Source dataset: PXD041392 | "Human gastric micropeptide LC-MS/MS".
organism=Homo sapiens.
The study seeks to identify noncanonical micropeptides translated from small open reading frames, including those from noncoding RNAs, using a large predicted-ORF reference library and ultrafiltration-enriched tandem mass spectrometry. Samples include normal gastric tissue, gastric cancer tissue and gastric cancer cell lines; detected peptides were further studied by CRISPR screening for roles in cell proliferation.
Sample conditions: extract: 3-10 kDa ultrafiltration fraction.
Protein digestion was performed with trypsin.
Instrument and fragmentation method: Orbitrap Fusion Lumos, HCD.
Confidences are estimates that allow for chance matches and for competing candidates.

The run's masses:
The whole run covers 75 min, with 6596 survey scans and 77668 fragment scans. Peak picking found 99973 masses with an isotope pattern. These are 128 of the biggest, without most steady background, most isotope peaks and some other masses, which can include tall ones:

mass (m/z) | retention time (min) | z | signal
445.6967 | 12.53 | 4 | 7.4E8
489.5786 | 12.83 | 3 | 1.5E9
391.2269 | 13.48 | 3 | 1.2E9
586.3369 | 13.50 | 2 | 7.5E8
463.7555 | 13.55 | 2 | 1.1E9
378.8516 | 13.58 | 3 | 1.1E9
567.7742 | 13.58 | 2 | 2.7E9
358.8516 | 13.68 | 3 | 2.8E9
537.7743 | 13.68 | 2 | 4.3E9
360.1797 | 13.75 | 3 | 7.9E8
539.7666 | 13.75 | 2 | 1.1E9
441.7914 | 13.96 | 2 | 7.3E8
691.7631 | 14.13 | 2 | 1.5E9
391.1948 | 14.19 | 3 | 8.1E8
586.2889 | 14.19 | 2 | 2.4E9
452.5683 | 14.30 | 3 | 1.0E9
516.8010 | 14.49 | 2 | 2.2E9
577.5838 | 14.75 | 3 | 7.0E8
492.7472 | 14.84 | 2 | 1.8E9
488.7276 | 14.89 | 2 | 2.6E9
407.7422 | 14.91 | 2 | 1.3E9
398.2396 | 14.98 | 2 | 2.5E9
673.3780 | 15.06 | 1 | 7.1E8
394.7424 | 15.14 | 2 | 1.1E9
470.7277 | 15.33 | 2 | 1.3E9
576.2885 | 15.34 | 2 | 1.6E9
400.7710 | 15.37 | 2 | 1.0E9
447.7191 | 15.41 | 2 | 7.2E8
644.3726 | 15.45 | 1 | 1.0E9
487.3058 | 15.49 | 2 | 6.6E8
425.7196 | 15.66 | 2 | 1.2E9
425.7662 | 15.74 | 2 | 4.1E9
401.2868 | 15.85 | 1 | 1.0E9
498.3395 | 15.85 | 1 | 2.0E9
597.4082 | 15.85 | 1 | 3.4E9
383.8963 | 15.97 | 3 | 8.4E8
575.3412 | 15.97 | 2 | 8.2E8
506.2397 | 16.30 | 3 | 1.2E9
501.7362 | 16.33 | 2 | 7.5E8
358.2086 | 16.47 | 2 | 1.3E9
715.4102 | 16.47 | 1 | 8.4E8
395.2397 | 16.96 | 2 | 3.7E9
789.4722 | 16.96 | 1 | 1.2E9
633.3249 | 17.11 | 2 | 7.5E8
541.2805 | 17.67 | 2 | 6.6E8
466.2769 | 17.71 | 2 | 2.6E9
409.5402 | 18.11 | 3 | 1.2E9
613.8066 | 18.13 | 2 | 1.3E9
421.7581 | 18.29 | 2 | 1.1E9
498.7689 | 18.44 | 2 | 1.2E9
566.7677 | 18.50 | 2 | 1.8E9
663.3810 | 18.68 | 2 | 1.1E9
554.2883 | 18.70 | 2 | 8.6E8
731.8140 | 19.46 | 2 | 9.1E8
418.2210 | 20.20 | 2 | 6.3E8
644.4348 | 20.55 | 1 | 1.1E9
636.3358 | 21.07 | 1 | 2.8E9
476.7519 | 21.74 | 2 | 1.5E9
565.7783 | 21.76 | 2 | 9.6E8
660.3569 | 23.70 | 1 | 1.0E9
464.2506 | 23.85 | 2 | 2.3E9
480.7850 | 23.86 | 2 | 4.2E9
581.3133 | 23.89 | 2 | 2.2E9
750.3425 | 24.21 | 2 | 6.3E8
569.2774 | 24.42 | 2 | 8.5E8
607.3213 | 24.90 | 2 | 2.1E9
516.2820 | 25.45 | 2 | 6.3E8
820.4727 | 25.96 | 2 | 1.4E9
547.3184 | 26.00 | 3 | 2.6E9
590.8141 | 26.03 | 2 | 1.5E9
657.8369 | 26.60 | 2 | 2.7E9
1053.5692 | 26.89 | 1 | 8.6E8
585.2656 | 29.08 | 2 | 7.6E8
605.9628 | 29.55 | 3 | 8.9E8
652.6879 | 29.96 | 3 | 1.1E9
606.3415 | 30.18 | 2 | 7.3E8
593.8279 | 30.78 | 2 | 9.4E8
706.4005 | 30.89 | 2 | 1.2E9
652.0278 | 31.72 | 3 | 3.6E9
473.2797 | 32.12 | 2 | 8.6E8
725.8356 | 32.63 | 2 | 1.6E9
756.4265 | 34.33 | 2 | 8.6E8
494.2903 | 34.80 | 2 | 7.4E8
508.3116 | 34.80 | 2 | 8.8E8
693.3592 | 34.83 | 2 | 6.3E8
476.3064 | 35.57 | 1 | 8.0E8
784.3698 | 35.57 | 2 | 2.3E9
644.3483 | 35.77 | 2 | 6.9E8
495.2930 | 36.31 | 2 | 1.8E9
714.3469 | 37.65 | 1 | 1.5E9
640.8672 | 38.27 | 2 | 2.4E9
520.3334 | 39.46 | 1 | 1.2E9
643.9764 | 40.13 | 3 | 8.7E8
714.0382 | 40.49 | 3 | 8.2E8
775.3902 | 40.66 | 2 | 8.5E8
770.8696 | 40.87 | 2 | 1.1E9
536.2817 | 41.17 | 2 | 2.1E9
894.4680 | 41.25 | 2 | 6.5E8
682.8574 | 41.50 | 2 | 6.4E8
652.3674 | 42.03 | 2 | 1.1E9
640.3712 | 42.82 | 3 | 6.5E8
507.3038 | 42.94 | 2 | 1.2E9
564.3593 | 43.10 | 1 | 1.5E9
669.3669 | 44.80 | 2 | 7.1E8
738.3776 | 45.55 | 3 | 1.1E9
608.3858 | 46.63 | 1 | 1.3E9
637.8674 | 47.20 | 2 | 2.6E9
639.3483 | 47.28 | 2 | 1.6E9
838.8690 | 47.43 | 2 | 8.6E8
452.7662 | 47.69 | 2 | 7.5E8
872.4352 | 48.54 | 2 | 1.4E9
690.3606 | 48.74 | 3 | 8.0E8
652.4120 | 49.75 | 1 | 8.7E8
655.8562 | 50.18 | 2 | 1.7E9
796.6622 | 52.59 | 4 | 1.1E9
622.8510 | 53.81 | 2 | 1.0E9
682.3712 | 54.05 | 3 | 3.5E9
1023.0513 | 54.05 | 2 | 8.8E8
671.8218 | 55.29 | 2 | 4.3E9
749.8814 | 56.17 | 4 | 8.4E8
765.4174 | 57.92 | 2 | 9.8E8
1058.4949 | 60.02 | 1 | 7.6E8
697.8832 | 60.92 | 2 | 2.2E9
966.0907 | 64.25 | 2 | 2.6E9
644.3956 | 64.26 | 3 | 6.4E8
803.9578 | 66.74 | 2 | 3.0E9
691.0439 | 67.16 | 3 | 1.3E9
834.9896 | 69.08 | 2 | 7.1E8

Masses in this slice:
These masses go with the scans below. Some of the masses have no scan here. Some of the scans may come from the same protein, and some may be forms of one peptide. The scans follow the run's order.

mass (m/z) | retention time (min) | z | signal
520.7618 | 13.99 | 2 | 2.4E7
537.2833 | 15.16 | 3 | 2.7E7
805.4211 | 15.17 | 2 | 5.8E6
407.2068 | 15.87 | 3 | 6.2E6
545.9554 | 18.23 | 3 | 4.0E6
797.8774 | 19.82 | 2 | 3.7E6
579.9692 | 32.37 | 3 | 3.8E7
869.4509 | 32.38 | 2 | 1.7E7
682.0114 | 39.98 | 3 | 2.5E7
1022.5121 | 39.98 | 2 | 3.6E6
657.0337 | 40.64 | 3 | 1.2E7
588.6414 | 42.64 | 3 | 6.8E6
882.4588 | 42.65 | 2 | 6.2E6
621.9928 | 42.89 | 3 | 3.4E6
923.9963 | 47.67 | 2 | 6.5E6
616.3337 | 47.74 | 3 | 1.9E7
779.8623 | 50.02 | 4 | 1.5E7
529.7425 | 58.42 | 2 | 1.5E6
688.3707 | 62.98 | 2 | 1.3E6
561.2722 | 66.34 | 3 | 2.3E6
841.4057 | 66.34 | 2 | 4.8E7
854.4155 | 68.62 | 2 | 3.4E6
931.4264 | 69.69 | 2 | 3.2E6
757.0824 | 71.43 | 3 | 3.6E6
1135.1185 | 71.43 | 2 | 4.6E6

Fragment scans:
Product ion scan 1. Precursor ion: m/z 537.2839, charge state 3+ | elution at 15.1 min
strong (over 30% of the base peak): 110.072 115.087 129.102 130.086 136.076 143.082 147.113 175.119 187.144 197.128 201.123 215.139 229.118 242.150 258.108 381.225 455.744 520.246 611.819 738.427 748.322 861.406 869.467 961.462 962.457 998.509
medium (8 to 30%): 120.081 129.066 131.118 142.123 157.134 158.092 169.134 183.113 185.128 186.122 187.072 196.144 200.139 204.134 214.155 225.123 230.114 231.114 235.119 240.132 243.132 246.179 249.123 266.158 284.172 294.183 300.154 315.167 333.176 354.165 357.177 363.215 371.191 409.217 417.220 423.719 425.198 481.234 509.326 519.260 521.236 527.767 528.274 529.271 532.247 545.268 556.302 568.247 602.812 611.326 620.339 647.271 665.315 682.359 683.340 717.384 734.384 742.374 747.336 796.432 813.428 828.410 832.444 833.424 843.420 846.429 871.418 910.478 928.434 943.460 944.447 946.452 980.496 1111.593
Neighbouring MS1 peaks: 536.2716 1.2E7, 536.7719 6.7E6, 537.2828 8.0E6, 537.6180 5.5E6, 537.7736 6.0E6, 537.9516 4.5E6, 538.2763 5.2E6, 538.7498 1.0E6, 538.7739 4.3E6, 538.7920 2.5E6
What each peak is: 110.072 = immonium H | 115.087 = a2 | 129.102 = y1-H2O | 130.086 = y1-NH3 | 143.082 = b2 | 147.113 = y1 | 230.114 = a3 | 258.108 = b3 | 284.172 = y2 | 300.154 = int(ADL) | 357.177 = int(DLQ) | 363.215 = y3-H2O | 371.191 = b4 | 381.225 = y3 | 556.302 = y9²⁺ | 611.326 = y10-H2O²⁺ | 611.819 = y10-NH3²⁺ | 734.384 = y12²⁺ | 738.427 = y6 | 869.467 = y7 | 980.496 = y8-H2O | 998.509 = y8 | 1111.593 = y9
Peptide call: AADLQLEMTQKPHK
Estimated confidence: 99%

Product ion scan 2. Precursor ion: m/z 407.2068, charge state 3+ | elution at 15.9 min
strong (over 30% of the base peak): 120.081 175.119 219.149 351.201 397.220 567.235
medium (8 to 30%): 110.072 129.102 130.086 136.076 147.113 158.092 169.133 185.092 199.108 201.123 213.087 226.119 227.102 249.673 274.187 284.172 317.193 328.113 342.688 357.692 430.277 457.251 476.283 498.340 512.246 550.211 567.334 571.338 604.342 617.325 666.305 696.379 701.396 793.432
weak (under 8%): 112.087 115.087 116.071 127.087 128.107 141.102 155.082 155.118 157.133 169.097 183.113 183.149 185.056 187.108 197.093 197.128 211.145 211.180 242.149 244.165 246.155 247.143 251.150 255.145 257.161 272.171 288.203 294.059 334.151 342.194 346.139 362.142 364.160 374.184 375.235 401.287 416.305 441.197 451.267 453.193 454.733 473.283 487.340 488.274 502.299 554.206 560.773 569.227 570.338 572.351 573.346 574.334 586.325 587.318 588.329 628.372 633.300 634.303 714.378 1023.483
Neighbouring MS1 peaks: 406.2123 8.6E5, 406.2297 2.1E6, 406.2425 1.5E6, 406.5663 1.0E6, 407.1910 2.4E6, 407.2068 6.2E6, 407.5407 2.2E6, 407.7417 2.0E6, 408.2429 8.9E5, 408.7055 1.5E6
What each peak is: 110.072 = immonium H | 112.087 = immonium R-NH3 | 158.092 = y1-NH3 | 169.133 = a2 | 175.119 = y1 | 197.128 = b2 | 246.155 = y2 | 284.172 = y5²⁺ | 317.193 = y3 | 328.113 = int(PDD) | 364.160 = int(PEH) | 374.184 = y10³⁺ | 397.220 = y7²⁺ | 430.277 = y4 | 454.733 = y8²⁺ | 512.246 = y9²⁺ | 554.206 = int(PDDPE) | 560.773 = y10²⁺ | 567.334 = y5 | 696.379 = y6 | 793.432 = y7 | 1023.483 = y9
Peptide call: VPDDPEHLAAR
Estimated confidence: 99%

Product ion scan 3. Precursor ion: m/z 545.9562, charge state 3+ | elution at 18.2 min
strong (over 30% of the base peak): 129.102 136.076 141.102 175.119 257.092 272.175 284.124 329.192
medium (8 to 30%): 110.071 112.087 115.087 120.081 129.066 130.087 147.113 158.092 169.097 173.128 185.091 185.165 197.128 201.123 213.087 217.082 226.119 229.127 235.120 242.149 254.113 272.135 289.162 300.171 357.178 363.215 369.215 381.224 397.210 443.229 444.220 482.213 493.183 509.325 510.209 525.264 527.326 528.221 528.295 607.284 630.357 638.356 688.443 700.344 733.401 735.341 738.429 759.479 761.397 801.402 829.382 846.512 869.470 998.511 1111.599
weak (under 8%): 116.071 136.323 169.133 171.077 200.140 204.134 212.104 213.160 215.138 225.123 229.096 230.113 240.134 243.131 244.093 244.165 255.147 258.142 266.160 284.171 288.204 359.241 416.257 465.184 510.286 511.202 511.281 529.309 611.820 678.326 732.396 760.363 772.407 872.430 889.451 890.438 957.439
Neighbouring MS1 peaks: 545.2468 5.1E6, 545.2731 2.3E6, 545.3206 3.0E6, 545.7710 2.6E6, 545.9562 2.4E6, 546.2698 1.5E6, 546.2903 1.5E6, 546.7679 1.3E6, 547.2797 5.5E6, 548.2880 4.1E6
Relative to scan 1, this peptide measures about 26.02 Da heavier. The peaks in common include that scan's y1, y2, y3, y6, y7, y8 and y9. Shifted by that mass: scan 1's b2 to 169.097, b3 to 284.124, b4 to 397.210.
What each peak is: 110.071 = immonium H | 129.102 = y1-H2O | 130.087 = y1-NH3 | 141.102 = a2 | 147.113 = y1 | 169.097 = b2 | 266.160 = y2-H2O | 284.124 = b3 | 284.171 = y2 | 357.178 = int(DLQ) | 363.215 = y3-H2O | 369.215 = a4 | 381.224 = y3 | 397.210 = b4 | 509.325 = y4 | 525.264 = b5 | 611.820 = y10-NH3²⁺ | 638.356 = b6 | 738.429 = y6 | 761.397 = y13-NH3²⁺ | 869.470 = y7 | 998.511 = y8 | 1111.599 = y9
Peptide call: [Delta:H(2)C(2)]-AADLQLEMTQKPHK
Estimated confidence: 90%

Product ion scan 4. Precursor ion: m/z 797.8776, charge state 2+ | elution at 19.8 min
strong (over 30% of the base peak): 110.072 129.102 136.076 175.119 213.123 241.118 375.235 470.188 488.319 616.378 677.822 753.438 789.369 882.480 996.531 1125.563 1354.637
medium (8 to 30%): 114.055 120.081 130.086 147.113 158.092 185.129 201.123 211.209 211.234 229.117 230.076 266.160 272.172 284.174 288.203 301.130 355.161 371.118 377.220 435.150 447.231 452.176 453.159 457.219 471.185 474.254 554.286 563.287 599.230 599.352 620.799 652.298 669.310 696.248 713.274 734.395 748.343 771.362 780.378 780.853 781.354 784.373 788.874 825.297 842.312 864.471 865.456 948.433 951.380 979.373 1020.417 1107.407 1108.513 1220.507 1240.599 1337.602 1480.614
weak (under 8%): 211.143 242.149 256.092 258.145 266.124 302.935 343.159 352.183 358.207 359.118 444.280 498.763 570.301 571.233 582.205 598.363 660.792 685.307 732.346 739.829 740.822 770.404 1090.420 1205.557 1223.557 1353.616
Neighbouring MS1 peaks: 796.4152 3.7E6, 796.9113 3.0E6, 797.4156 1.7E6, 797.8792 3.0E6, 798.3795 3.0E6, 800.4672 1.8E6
What each peak is: 110.072 = immonium H | 158.092 = y1-NH3 | 175.119 = y1 | 201.123 = int(LS) | 213.123 = a2 | 230.076 = int(DN) | 241.118 = b2 | 242.149 = int(QL) | 266.124 = int(HQ) | 288.203 = y2 | 355.161 = b3 | 358.207 = y3-NH3 | 359.118 = int(NDE) | 375.235 = y3 | 377.220 = y6²⁺ | 452.176 = b4-H2O | 453.159 = b4-NH3 | 470.188 = b4 | 488.319 = y4 | 498.763 = y8²⁺ | 554.286 = y9-H2O²⁺ | 563.287 = y9²⁺ | 571.233 = a5 | 582.205 = b5-NH3 | 598.363 = y5-H2O | 599.230 = b5 | 599.352 = y5-NH3 | 616.378 = y5 | 620.799 = y10²⁺ | 669.310 = y11-NH3²⁺ | 677.822 = y11²⁺ | 696.248 = b6-NH3 | 713.274 = b6 | 753.438 = y6 | 788.874 = parent-H2O²⁺ | 789.369 = parent-NH3²⁺ | 825.297 = b7-NH3 | 842.312 = b7 | 864.471 = y7-H2O | 865.456 = y7-NH3 | 882.480 = y7 | 951.380 = a8 | 979.373 = b8 | 996.531 = y8 | 1125.563 = y9 | 1220.507 = b10 | 1223.557 = y10-NH3 | 1240.599 = y10 | 1337.602 = y11-NH3 | 1354.637 = y11
Peptide call: [Delta:H(2)C(2)]-VDNDENEHQLSLR
Estimated confidence: 65%
Alternative assignments: anything else, probability 35%

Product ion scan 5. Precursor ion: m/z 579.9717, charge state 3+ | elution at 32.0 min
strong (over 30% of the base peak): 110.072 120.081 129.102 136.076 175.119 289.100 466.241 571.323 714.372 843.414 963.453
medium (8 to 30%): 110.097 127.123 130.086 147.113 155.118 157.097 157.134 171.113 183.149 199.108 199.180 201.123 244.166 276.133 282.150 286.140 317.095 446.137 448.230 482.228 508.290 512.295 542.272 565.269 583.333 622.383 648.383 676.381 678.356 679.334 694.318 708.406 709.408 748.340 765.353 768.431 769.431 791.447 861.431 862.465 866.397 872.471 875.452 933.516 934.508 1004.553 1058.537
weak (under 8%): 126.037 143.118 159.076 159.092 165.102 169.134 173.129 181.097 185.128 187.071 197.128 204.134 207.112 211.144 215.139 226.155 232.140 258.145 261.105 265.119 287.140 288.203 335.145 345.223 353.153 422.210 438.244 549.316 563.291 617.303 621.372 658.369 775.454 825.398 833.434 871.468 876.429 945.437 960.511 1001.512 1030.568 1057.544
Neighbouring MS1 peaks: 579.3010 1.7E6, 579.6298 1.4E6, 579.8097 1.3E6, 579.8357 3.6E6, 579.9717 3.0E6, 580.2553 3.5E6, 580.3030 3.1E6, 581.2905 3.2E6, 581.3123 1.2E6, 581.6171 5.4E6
What each peak is: 110.072 = immonium H | 120.081 = immonium F | 175.119 = y1 | 282.150 = b6²⁺ | 335.145 = b4-H2O | 353.153 = b4 | 438.244 = a5 | 448.230 = b5-H2O | 466.241 = b5 | 482.228 = y8²⁺ | 563.291 = b6 | 565.269 = y4 | 648.383 = a7 | 658.369 = b7-H2O | 676.381 = b7 | 694.318 = y5 | 748.340 = y6-NH3 | 765.353 = y6 | 775.454 = b8 | 866.397 = y7 | 945.437 = y8-H2O | 963.453 = y8
Peptide call: HGGTIPIVPTAEFQDR
Estimated confidence: 99%
Further peaks fit a co-eluting peptide: VGEYSLYIGR, charge 2, m/z 578.81; its peaks: 157.097 = b2 | 232.140 = y2 | 286.140 = b3 | 345.223 = y3 | 508.290 = y4 | 621.372 = y5 | 708.406 = y6 | 871.468 = y7

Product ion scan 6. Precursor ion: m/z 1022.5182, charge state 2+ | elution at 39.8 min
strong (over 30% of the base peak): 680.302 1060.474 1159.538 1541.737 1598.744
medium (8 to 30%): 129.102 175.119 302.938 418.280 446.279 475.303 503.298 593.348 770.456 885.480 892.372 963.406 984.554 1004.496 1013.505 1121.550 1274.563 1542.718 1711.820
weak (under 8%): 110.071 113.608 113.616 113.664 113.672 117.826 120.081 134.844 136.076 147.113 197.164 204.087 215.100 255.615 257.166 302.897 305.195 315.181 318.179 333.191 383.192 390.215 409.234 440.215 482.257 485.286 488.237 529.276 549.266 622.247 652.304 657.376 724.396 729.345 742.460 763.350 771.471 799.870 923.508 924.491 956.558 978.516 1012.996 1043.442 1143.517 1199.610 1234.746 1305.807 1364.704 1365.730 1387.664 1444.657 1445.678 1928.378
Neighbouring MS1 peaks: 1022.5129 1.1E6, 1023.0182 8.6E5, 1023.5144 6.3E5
What each peak is: 120.081 = immonium F | 175.119 = y1 | 215.100 = int(DV) | 305.195 = a3 | 315.181 = b3-H2O | 318.179 = int(GFI) | 333.191 = b3 | 383.192 = int(PGID) | 418.280 = a4 | 446.279 = b4 | 475.303 = a5 | 482.257 = int(PGIDV) | 485.286 = b5-H2O | 503.298 = b5 | 549.266 = y5 | 657.376 = b7 | 680.302 = y6 | 742.460 = a8 | 770.456 = b8 | 799.870 = y16²⁺ | 885.480 = b9 | 892.372 = y8 | 956.558 = a10 | 963.406 = y9 | 984.554 = b10 | 1013.505 = parent-H2O²⁺ | 1043.442 = y10-NH3 | 1060.474 = y10 | 1159.538 = y11 | 1274.563 = y12 | 1364.704 = b14 | 1387.664 = y13 | 1444.657 = y14 | 1541.737 = y15 | 1598.744 = y16 | 1711.820 = y17
Peptide call: KGFIGPGIDVPAPDMSTGER
Estimated confidence: 99%

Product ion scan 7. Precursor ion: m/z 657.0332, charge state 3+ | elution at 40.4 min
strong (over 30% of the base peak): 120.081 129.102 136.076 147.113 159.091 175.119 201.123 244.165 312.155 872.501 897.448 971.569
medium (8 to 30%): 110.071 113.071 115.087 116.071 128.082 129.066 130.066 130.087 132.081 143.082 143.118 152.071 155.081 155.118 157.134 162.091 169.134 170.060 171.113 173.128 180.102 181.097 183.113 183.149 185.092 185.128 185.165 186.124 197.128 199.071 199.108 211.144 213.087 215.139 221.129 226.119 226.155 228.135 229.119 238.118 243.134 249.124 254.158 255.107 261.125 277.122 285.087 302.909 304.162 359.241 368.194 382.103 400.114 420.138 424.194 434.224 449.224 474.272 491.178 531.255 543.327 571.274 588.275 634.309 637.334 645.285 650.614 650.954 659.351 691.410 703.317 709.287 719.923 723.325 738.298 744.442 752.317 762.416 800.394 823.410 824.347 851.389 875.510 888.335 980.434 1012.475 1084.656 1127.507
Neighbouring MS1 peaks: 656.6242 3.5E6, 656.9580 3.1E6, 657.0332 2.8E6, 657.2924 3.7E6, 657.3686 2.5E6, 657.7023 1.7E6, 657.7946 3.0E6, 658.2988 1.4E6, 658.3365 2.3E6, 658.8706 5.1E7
What each peak is: 136.076 = immonium Y | 169.134 = a2 | 175.119 = y1 | 197.128 = b2 | 226.155 = a3 | 368.194 = b4 | 531.255 = b5 | 588.275 = b6 | 691.410 = y12²⁺ | 719.923 = y13²⁺ | 744.442 = y6 | 872.501 = y7 | 971.569 = y8 | 1084.656 = y9
Peptide call: [Delta:H(2)C(2)]-LGGNYGPTVLVQQEALKR
Estimated confidence: 80%
Alternative assignments: anything else, probability 20%

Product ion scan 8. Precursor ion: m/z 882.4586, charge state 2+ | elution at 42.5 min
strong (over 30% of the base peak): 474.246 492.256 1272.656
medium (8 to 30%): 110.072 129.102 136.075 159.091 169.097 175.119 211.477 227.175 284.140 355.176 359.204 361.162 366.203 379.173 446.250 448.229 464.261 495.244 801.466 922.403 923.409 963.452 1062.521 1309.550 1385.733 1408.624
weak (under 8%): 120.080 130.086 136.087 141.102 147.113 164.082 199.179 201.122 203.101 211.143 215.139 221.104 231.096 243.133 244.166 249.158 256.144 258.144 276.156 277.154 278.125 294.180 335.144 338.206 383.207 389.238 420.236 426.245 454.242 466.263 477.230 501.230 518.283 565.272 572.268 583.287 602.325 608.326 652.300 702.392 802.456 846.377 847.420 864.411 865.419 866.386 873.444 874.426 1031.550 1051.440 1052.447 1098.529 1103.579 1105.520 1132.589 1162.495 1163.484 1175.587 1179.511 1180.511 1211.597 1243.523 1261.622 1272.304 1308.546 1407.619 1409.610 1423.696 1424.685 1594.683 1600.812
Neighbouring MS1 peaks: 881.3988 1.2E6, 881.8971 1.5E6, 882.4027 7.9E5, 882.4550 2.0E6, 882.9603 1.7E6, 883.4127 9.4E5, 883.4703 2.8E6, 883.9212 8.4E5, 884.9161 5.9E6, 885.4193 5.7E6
Against scan 5, this peptide measures about 26.01 Da heavier. Shared peaks include scan 5's y1, y4 and y8. Shifted by that mass: scan 5's b4 to 379.173, b5 to 492.256, b7 to 702.392, b8 to 801.466.
What each peak is: 110.072 = immonium H | 120.080 = immonium F | 136.087 = a1 | 164.082 = b1 | 175.119 = y1 | 211.143 = int(IP) | 215.139 = int(TI) | 221.104 = b2 | 278.125 = b3 | 361.162 = b4-H2O | 379.173 = b4 | 464.261 = a5 | 474.246 = b5-H2O | 492.256 = b5 | 565.272 = y4 | 702.392 = b7 | 801.466 = b8 | 873.444 = parent-H2O²⁺ | 963.452 = y8 | 1062.521 = y9 | 1272.656 = y11 | 1385.733 = y12
Peptide call: [Delta:H(2)C(2)]-HGGTIPIVPTAEFQDR
Estimated confidence: 90%

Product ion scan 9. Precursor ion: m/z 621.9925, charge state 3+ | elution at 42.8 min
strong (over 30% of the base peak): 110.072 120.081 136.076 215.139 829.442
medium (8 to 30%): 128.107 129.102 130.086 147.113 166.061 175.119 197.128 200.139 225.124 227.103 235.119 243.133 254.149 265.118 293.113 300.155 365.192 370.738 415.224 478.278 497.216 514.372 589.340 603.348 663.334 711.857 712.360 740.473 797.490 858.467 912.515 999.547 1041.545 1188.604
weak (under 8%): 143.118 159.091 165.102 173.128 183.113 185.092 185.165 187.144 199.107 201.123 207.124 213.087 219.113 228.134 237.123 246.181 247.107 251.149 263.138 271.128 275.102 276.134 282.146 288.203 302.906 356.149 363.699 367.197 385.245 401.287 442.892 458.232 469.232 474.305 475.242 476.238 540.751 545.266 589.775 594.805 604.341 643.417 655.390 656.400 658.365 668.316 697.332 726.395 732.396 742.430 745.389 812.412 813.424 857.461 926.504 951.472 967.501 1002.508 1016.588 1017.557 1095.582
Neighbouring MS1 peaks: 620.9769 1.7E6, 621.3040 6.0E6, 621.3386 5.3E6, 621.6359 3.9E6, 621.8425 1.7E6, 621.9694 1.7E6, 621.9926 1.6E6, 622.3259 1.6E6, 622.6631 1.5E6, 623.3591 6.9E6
What each peak is: 110.072 = immonium H | 175.119 = y1 | 200.139 = a2 | 228.134 = b2 | 288.203 = y2 | 365.192 = b3 | 370.738 = y6²⁺ | 401.287 = y3 | 478.278 = b4 | 514.372 = y4 | 594.805 = y10²⁺ | 643.417 = y5 | 658.365 = b6-H2O | 740.473 = y6 | 797.490 = y7 | 912.515 = y8 | 1188.604 = y10
Peptide call: NLHIPTM[Oxidation]EN[Deamidated]GPELILR
Estimated confidence: 99%

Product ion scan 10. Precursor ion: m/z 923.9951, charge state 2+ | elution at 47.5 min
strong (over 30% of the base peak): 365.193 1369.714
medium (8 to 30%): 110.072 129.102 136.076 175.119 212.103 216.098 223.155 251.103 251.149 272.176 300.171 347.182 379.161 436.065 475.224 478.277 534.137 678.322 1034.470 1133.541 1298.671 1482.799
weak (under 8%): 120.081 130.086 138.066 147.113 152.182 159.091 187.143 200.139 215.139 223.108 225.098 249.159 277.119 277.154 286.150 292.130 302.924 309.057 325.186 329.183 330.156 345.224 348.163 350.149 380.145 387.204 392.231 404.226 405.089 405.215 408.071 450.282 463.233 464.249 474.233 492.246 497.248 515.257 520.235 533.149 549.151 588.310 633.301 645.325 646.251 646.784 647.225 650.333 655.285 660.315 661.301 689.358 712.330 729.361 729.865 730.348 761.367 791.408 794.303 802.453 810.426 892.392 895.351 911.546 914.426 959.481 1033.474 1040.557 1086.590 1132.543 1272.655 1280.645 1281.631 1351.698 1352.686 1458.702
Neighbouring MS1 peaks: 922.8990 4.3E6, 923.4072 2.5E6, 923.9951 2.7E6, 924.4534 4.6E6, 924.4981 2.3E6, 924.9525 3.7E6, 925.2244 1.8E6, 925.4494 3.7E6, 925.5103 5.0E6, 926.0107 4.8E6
Relative to scan 9, the neutral mass is about 16.98 Da lighter. The peaks in common include scan 9's b3, b4 and y1.
What each peak is: 110.072 = immonium H | 175.119 = y1 | 200.139 = a2 | 223.155 = int(LH-CO) | 251.149 = int(LH) | 347.182 = b3-H2O | 348.163 = b3-NH3 | 365.193 = b3 | 450.282 = a4 | 478.277 = b4 | 810.426 = y14²⁺ | 1033.474 = b9-NH3 | 1272.655 = y11 | 1351.698 = y12-H2O | 1352.686 = y12-NH3 | 1369.714 = y12 | 1482.799 = y13
Peptide call: NLHIPTMENGPELILR
Estimated confidence: 90%

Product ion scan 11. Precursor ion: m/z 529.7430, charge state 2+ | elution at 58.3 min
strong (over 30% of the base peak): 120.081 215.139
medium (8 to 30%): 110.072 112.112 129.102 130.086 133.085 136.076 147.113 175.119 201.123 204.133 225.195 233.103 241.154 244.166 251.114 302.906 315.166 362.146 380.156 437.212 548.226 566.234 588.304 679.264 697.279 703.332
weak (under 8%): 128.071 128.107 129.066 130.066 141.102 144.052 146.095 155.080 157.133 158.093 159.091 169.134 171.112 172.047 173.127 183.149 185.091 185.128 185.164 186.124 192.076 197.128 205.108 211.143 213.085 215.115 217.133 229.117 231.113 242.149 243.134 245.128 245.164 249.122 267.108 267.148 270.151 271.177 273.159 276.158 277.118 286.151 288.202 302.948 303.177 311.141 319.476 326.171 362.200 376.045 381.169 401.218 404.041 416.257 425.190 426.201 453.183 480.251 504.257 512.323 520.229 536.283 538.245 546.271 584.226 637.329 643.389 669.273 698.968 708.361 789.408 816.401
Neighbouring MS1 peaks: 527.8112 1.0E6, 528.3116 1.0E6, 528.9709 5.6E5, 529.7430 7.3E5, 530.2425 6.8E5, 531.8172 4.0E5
What each peak is: 110.072 = immonium H | 120.081 = immonium F | 159.091 = immonium W | 197.128 = y2-H2O | 215.139 = y2 | 233.103 = b2-H2O | 251.114 = b2 | 362.146 = b3-H2O | 380.156 = b3 | 548.226 = b4-H2O | 566.234 = b4 | 584.226 = int(HEWM) | 679.264 = b5-H2O | 697.279 = b5
Peptide call: [Acetyl]-AHEWMFPV
Estimated confidence: 90%

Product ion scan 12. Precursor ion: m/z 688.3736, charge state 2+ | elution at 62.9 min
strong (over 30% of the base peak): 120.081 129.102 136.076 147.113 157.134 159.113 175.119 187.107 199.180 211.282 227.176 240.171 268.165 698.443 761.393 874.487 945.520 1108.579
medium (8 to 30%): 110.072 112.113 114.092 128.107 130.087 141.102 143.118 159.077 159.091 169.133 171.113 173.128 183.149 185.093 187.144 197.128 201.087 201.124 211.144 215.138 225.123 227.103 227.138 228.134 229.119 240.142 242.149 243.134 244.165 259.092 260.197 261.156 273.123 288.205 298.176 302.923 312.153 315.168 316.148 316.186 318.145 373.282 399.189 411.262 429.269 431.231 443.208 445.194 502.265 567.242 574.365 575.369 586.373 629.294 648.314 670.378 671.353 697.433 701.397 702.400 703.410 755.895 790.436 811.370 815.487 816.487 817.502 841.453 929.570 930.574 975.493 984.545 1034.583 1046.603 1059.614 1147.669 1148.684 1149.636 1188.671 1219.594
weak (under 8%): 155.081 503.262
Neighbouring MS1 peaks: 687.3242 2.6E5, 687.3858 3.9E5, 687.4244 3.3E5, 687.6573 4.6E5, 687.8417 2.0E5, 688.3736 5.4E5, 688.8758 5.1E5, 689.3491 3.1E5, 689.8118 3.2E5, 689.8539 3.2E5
What each peak is: 112.113 = a1 | 136.076 = immonium Y | 159.091 = immonium W | 175.119 = y1 | 240.171 = a2 | 268.165 = b2 | 316.148 = y5-NH3²⁺ | 431.231 = b3 | 502.265 = b4 | 648.314 = y5 | 761.393 = y6 | 874.487 = y7 | 945.520 = y8 | 1108.579 = y9 | 1219.594 = y10-NH3
Peptide call: [Delta:H(2)C(2)]-LQYAIISEAWR
Estimated confidence: 85%
Alternative assignments: anything else, probability 15%

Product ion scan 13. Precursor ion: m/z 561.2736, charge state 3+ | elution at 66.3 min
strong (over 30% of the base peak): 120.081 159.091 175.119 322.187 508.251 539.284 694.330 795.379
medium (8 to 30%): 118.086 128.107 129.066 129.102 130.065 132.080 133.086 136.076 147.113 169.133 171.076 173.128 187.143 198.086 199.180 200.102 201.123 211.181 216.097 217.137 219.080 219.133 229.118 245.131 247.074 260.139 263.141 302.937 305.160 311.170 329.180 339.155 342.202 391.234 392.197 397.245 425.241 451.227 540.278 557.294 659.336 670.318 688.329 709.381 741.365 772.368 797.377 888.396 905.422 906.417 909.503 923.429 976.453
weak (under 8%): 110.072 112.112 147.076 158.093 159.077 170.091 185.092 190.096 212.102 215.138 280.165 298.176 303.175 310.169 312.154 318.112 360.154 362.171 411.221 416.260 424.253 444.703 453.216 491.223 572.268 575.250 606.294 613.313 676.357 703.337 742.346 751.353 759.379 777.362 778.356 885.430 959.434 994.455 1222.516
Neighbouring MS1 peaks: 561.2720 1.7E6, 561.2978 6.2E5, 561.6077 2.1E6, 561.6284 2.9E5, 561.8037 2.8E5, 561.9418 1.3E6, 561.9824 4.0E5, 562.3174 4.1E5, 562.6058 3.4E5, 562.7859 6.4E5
What each peak is: 120.081 = immonium F | 158.093 = y1-NH3 | 159.091 = immonium W | 173.128 = int(SL-CO) | 175.119 = y1 | 198.086 = b2-H2O | 200.102 = int(AQ) | 201.123 = int(SL) | 216.097 = b2 | 219.080 = int(DM-CO) | 229.118 = int(LD) | 247.074 = int(DM) | 305.160 = y2-NH3 | 311.170 = b3-H2O | 312.154 = b3-NH3 | 318.112 = int(DMA) | 322.187 = y2 | 329.180 = b3 | 339.155 = y5-NH3²⁺ | 342.202 = int(LLD) | 424.253 = b4-H2O | 425.241 = b4-NH3 | 451.227 = y3 | 453.216 = y7-H2O²⁺ | 491.223 = y4-NH3 | 508.251 = y4 | 539.284 = b5-H2O | 557.294 = b5 | 670.318 = b6-H2O | 688.329 = b6 | 694.330 = y5 | 741.365 = b7-H2O | 742.346 = b7-NH3 | 759.379 = b7 | 777.362 = y13²⁺ | 778.356 = y6-NH3 | 795.379 = y6 | 905.422 = y7-H2O | 906.417 = y7-NH3 | 923.429 = y7 | 976.453 = y8-H2O | 994.455 = y8 | 1222.516 = y10-H2O
Peptide call: QSLLDMAQTWGEFR
Estimated confidence: 99%

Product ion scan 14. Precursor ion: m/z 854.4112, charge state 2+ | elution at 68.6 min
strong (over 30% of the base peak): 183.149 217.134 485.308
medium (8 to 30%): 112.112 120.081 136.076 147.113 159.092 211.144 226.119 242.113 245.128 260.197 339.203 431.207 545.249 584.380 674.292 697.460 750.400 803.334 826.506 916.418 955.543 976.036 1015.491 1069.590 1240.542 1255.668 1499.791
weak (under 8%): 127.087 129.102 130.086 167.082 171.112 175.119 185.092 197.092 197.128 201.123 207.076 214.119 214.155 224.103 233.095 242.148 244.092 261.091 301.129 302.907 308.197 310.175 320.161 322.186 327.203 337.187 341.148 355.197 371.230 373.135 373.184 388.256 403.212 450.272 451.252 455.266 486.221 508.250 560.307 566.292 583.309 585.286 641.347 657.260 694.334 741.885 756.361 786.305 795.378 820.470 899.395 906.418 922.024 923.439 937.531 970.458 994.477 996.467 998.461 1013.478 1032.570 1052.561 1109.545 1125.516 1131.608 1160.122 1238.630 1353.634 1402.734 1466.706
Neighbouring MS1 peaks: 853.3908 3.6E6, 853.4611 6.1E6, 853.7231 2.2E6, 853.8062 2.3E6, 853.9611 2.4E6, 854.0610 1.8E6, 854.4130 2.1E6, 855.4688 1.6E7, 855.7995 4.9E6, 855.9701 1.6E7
Against scan 13, the neutral mass is about 26.01 Da heavier. Shared peaks include that scan's y1, y2, y4, y5, y6, y7 and y8. Shifted by that mass: that scan's b2 to 242.113, b3 to 355.197, b5 to 583.309.
What each peak is: 120.081 = immonium F | 127.087 = a1 | 159.092 = immonium W | 175.119 = y1 | 214.119 = a2 | 224.103 = b2-H2O | 242.113 = b2 | 322.186 = y2 | 327.203 = a3 | 337.187 = b3-H2O | 355.197 = b3 | 450.272 = b4-H2O | 451.252 = b4-NH3 | 508.250 = y4 | 583.309 = b5 | 694.334 = y5 | 795.378 = y6 | 906.418 = y7-NH3 | 923.439 = y7 | 994.477 = y8 | 1125.516 = y9 | 1240.542 = y10 | 1353.634 = y11 | 1466.706 = y12
Peptide call: [Delta:H(2)C(2)]-QSLLDMAQTWGEFR
Estimated confidence: 90%

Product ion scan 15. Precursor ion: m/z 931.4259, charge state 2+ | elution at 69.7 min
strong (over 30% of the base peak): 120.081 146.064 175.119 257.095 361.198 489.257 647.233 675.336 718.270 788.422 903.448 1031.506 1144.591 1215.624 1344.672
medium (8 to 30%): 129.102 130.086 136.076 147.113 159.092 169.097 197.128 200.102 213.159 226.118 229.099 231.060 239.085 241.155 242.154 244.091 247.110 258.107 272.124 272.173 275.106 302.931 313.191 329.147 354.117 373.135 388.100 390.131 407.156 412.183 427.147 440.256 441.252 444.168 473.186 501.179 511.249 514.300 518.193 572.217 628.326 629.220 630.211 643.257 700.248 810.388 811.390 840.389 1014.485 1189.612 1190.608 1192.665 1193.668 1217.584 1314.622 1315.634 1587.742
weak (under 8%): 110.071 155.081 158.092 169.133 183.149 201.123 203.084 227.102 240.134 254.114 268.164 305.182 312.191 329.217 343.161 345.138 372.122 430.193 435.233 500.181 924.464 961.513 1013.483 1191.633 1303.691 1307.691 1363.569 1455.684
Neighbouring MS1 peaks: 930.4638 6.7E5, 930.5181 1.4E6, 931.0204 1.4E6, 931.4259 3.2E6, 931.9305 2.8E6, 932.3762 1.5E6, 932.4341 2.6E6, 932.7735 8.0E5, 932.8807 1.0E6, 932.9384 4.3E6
What each peak is: 146.064 = a1 | 158.092 = y1-NH3 | 159.092 = immonium W | 175.119 = y1 | 244.091 = int(DQ) | 247.110 = a2 | 257.095 = b2-H2O | 258.107 = int(QE) | 275.106 = b2 | 329.147 = int(QEA) | 345.138 = int(TDQ) | 361.198 = y2 | 372.122 = b3-H2O | 373.135 = int(DQE) | 390.131 = b3 | 489.257 = y3 | 500.181 = b4-H2O | 518.193 = b4 | 629.220 = b5-H2O | 630.211 = b5-NH3 | 647.233 = b5 | 675.336 = y4 | 718.270 = b6 | 788.422 = y5 | 903.448 = y6 | 1014.485 = y7-NH3 | 1031.506 = y7 | 1144.591 = y8 | 1215.624 = y9 | 1344.672 = y10 | 1587.742 = y12
Peptide call: [Acetyl]-MTDQEAIQDLWQWR
Estimated confidence: 65%
Alternative assignments: anything else, probability 35%

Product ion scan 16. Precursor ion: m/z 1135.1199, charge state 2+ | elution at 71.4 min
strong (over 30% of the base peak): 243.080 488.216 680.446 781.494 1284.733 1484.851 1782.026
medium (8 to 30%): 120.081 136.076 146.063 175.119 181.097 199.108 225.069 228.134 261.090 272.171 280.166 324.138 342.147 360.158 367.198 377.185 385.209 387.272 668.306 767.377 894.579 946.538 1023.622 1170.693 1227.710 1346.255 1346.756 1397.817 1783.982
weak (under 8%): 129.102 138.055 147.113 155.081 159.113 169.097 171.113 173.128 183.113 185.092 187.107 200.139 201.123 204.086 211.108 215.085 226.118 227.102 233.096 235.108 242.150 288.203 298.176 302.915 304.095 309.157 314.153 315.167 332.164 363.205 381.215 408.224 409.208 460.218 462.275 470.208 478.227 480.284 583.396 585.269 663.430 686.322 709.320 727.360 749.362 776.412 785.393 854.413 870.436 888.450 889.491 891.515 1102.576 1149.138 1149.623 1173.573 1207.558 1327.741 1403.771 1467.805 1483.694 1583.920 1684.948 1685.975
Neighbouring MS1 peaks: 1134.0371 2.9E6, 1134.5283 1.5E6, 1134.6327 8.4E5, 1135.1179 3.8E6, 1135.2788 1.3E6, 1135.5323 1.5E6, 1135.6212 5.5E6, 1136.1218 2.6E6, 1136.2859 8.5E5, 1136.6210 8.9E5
What each peak is: 120.081 = immonium F | 146.063 = a1 | 159.113 = int(SV-CO) | 169.097 = int(SV-H2O) | 171.113 = int(LG) | 173.128 = int(TV-CO) | 175.119 = y1 | 181.097 = int(PT-H2O) | 183.113 = int(TV-H2O) | 187.107 = int(SV) | 199.108 = int(PT) | 200.139 = int(VQ-CO) | 201.123 = int(TV) | 226.118 = int(QP) | 228.134 = int(VQ) | 233.096 = a2 | 243.080 = b2-H2O | 261.090 = b2 | 280.166 = int(PTV-H2O) | 288.203 = y2 | 298.176 = int(PTV) | 315.167 = int(SVQ) | 332.164 = a3 | 342.147 = b3-H2O | 360.158 = b3 | 385.209 = int(PTVS) | 387.272 = y3 | 470.208 = b4-H2O | 488.216 = b4 | 583.396 = y5 | 585.269 = b5 | 668.306 = b6-H2O | 680.446 = y6 | 686.322 = b6 | 767.377 = b7-H2O | 781.494 = y7 | 785.393 = b7 | 854.413 = b8-H2O | 891.515 = y17²⁺ | 894.579 = y8 | 946.538 = y18-H2O²⁺ | 1023.622 = y9 | 1170.693 = y10 | 1227.710 = y11 | 1284.733 = y12 | 1397.817 = y13 | 1484.851 = y14 | 1583.920 = y15 | 1782.026 = y17
Peptide call: [Delta:H(2)C(2)]-M[Oxidation]SVQPTVSLGGFEITPPVVLR
Estimated confidence: 85%
Alternative assignments: anything else, probability 15%

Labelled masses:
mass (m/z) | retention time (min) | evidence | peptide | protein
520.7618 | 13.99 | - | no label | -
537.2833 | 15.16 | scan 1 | AADLQLEMTQKPHK | BCAT2
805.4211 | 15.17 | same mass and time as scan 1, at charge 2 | AADLQLEMTQKPHK | BCAT2
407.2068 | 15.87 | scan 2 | VPDDPEHLAAR | CRYL1
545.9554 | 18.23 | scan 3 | [Delta:H(2)C(2)]-AADLQLEMTQKPHK | BCAT2
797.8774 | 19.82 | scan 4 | [Delta:H(2)C(2)]-VDNDENEHQLSLR (uncertain) | NPM1, if the peptide is right
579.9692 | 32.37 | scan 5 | HGGTIPIVPTAEFQDR | GLUD1
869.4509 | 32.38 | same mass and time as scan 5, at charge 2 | HGGTIPIVPTAEFQDR | GLUD1
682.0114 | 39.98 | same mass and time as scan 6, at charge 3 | KGFIGPGIDVPAPDMSTGER | GLUD1
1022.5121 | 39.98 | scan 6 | KGFIGPGIDVPAPDMSTGER | GLUD1
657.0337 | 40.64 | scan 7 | [Delta:H(2)C(2)]-LGGNYGPTVLVQQEALKR (uncertain) | BCAT2, if the peptide is right
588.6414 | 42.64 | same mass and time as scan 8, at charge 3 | [Delta:H(2)C(2)]-HGGTIPIVPTAEFQDR | GLUD1
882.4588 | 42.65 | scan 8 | [Delta:H(2)C(2)]-HGGTIPIVPTAEFQDR | GLUD1
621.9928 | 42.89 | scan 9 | NLHIPTM[Oxidation]EN[Deamidated]GPELILR | BCAT2
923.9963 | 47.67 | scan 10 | NLHIPTMENGPELILR | BCAT2
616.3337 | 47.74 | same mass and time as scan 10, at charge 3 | NLHIPTMENGPELILR | BCAT2
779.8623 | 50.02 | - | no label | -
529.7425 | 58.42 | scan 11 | [Acetyl]-AHEWMFPV | BCAT2
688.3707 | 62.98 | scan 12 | [Delta:H(2)C(2)]-LQYAIISEAWR | CRYL1
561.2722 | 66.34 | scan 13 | QSLLDMAQTWGEFR | BCAT2
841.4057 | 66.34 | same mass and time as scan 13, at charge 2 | QSLLDMAQTWGEFR | BCAT2
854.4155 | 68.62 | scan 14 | [Delta:H(2)C(2)]-QSLLDMAQTWGEFR | BCAT2
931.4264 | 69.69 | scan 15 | [Acetyl]-MTDQEAIQDLWQWR (uncertain) | NPM1, if the peptide is right
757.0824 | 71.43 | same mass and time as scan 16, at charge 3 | [Delta:H(2)C(2)]-M[Oxidation]SVQPTVSLGGFEITPPVVLR | NPM1
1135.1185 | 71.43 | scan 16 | [Delta:H(2)C(2)]-M[Oxidation]SVQPTVSLGGFEITPPVVLR | NPM1

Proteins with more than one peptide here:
- Scans 1, 3, 9, 10, 11, 13 and 14: 4 peptides of Branched-chain-amino-acid aminotransferase, mitochondrial (BCAT2, O15382). These scans cover residues 34-47, 299-312, 356-371 and 385-392 of its 392 residues. Scan 7 may belong here too.
- Scans 2 and 12: 2 peptides of Lambda-crystallin homolog (CRYL1, Q9Y2S2). These scans cover residues 198-208 and 288-298 of its 319 residues.
- Scans 5, 6 and 8: 2 peptides of Glutamate dehydrogenase 1, mitochondrial (GLUD1, P00367). These scans cover residues 212-231 and 481-496 of its 558 residues.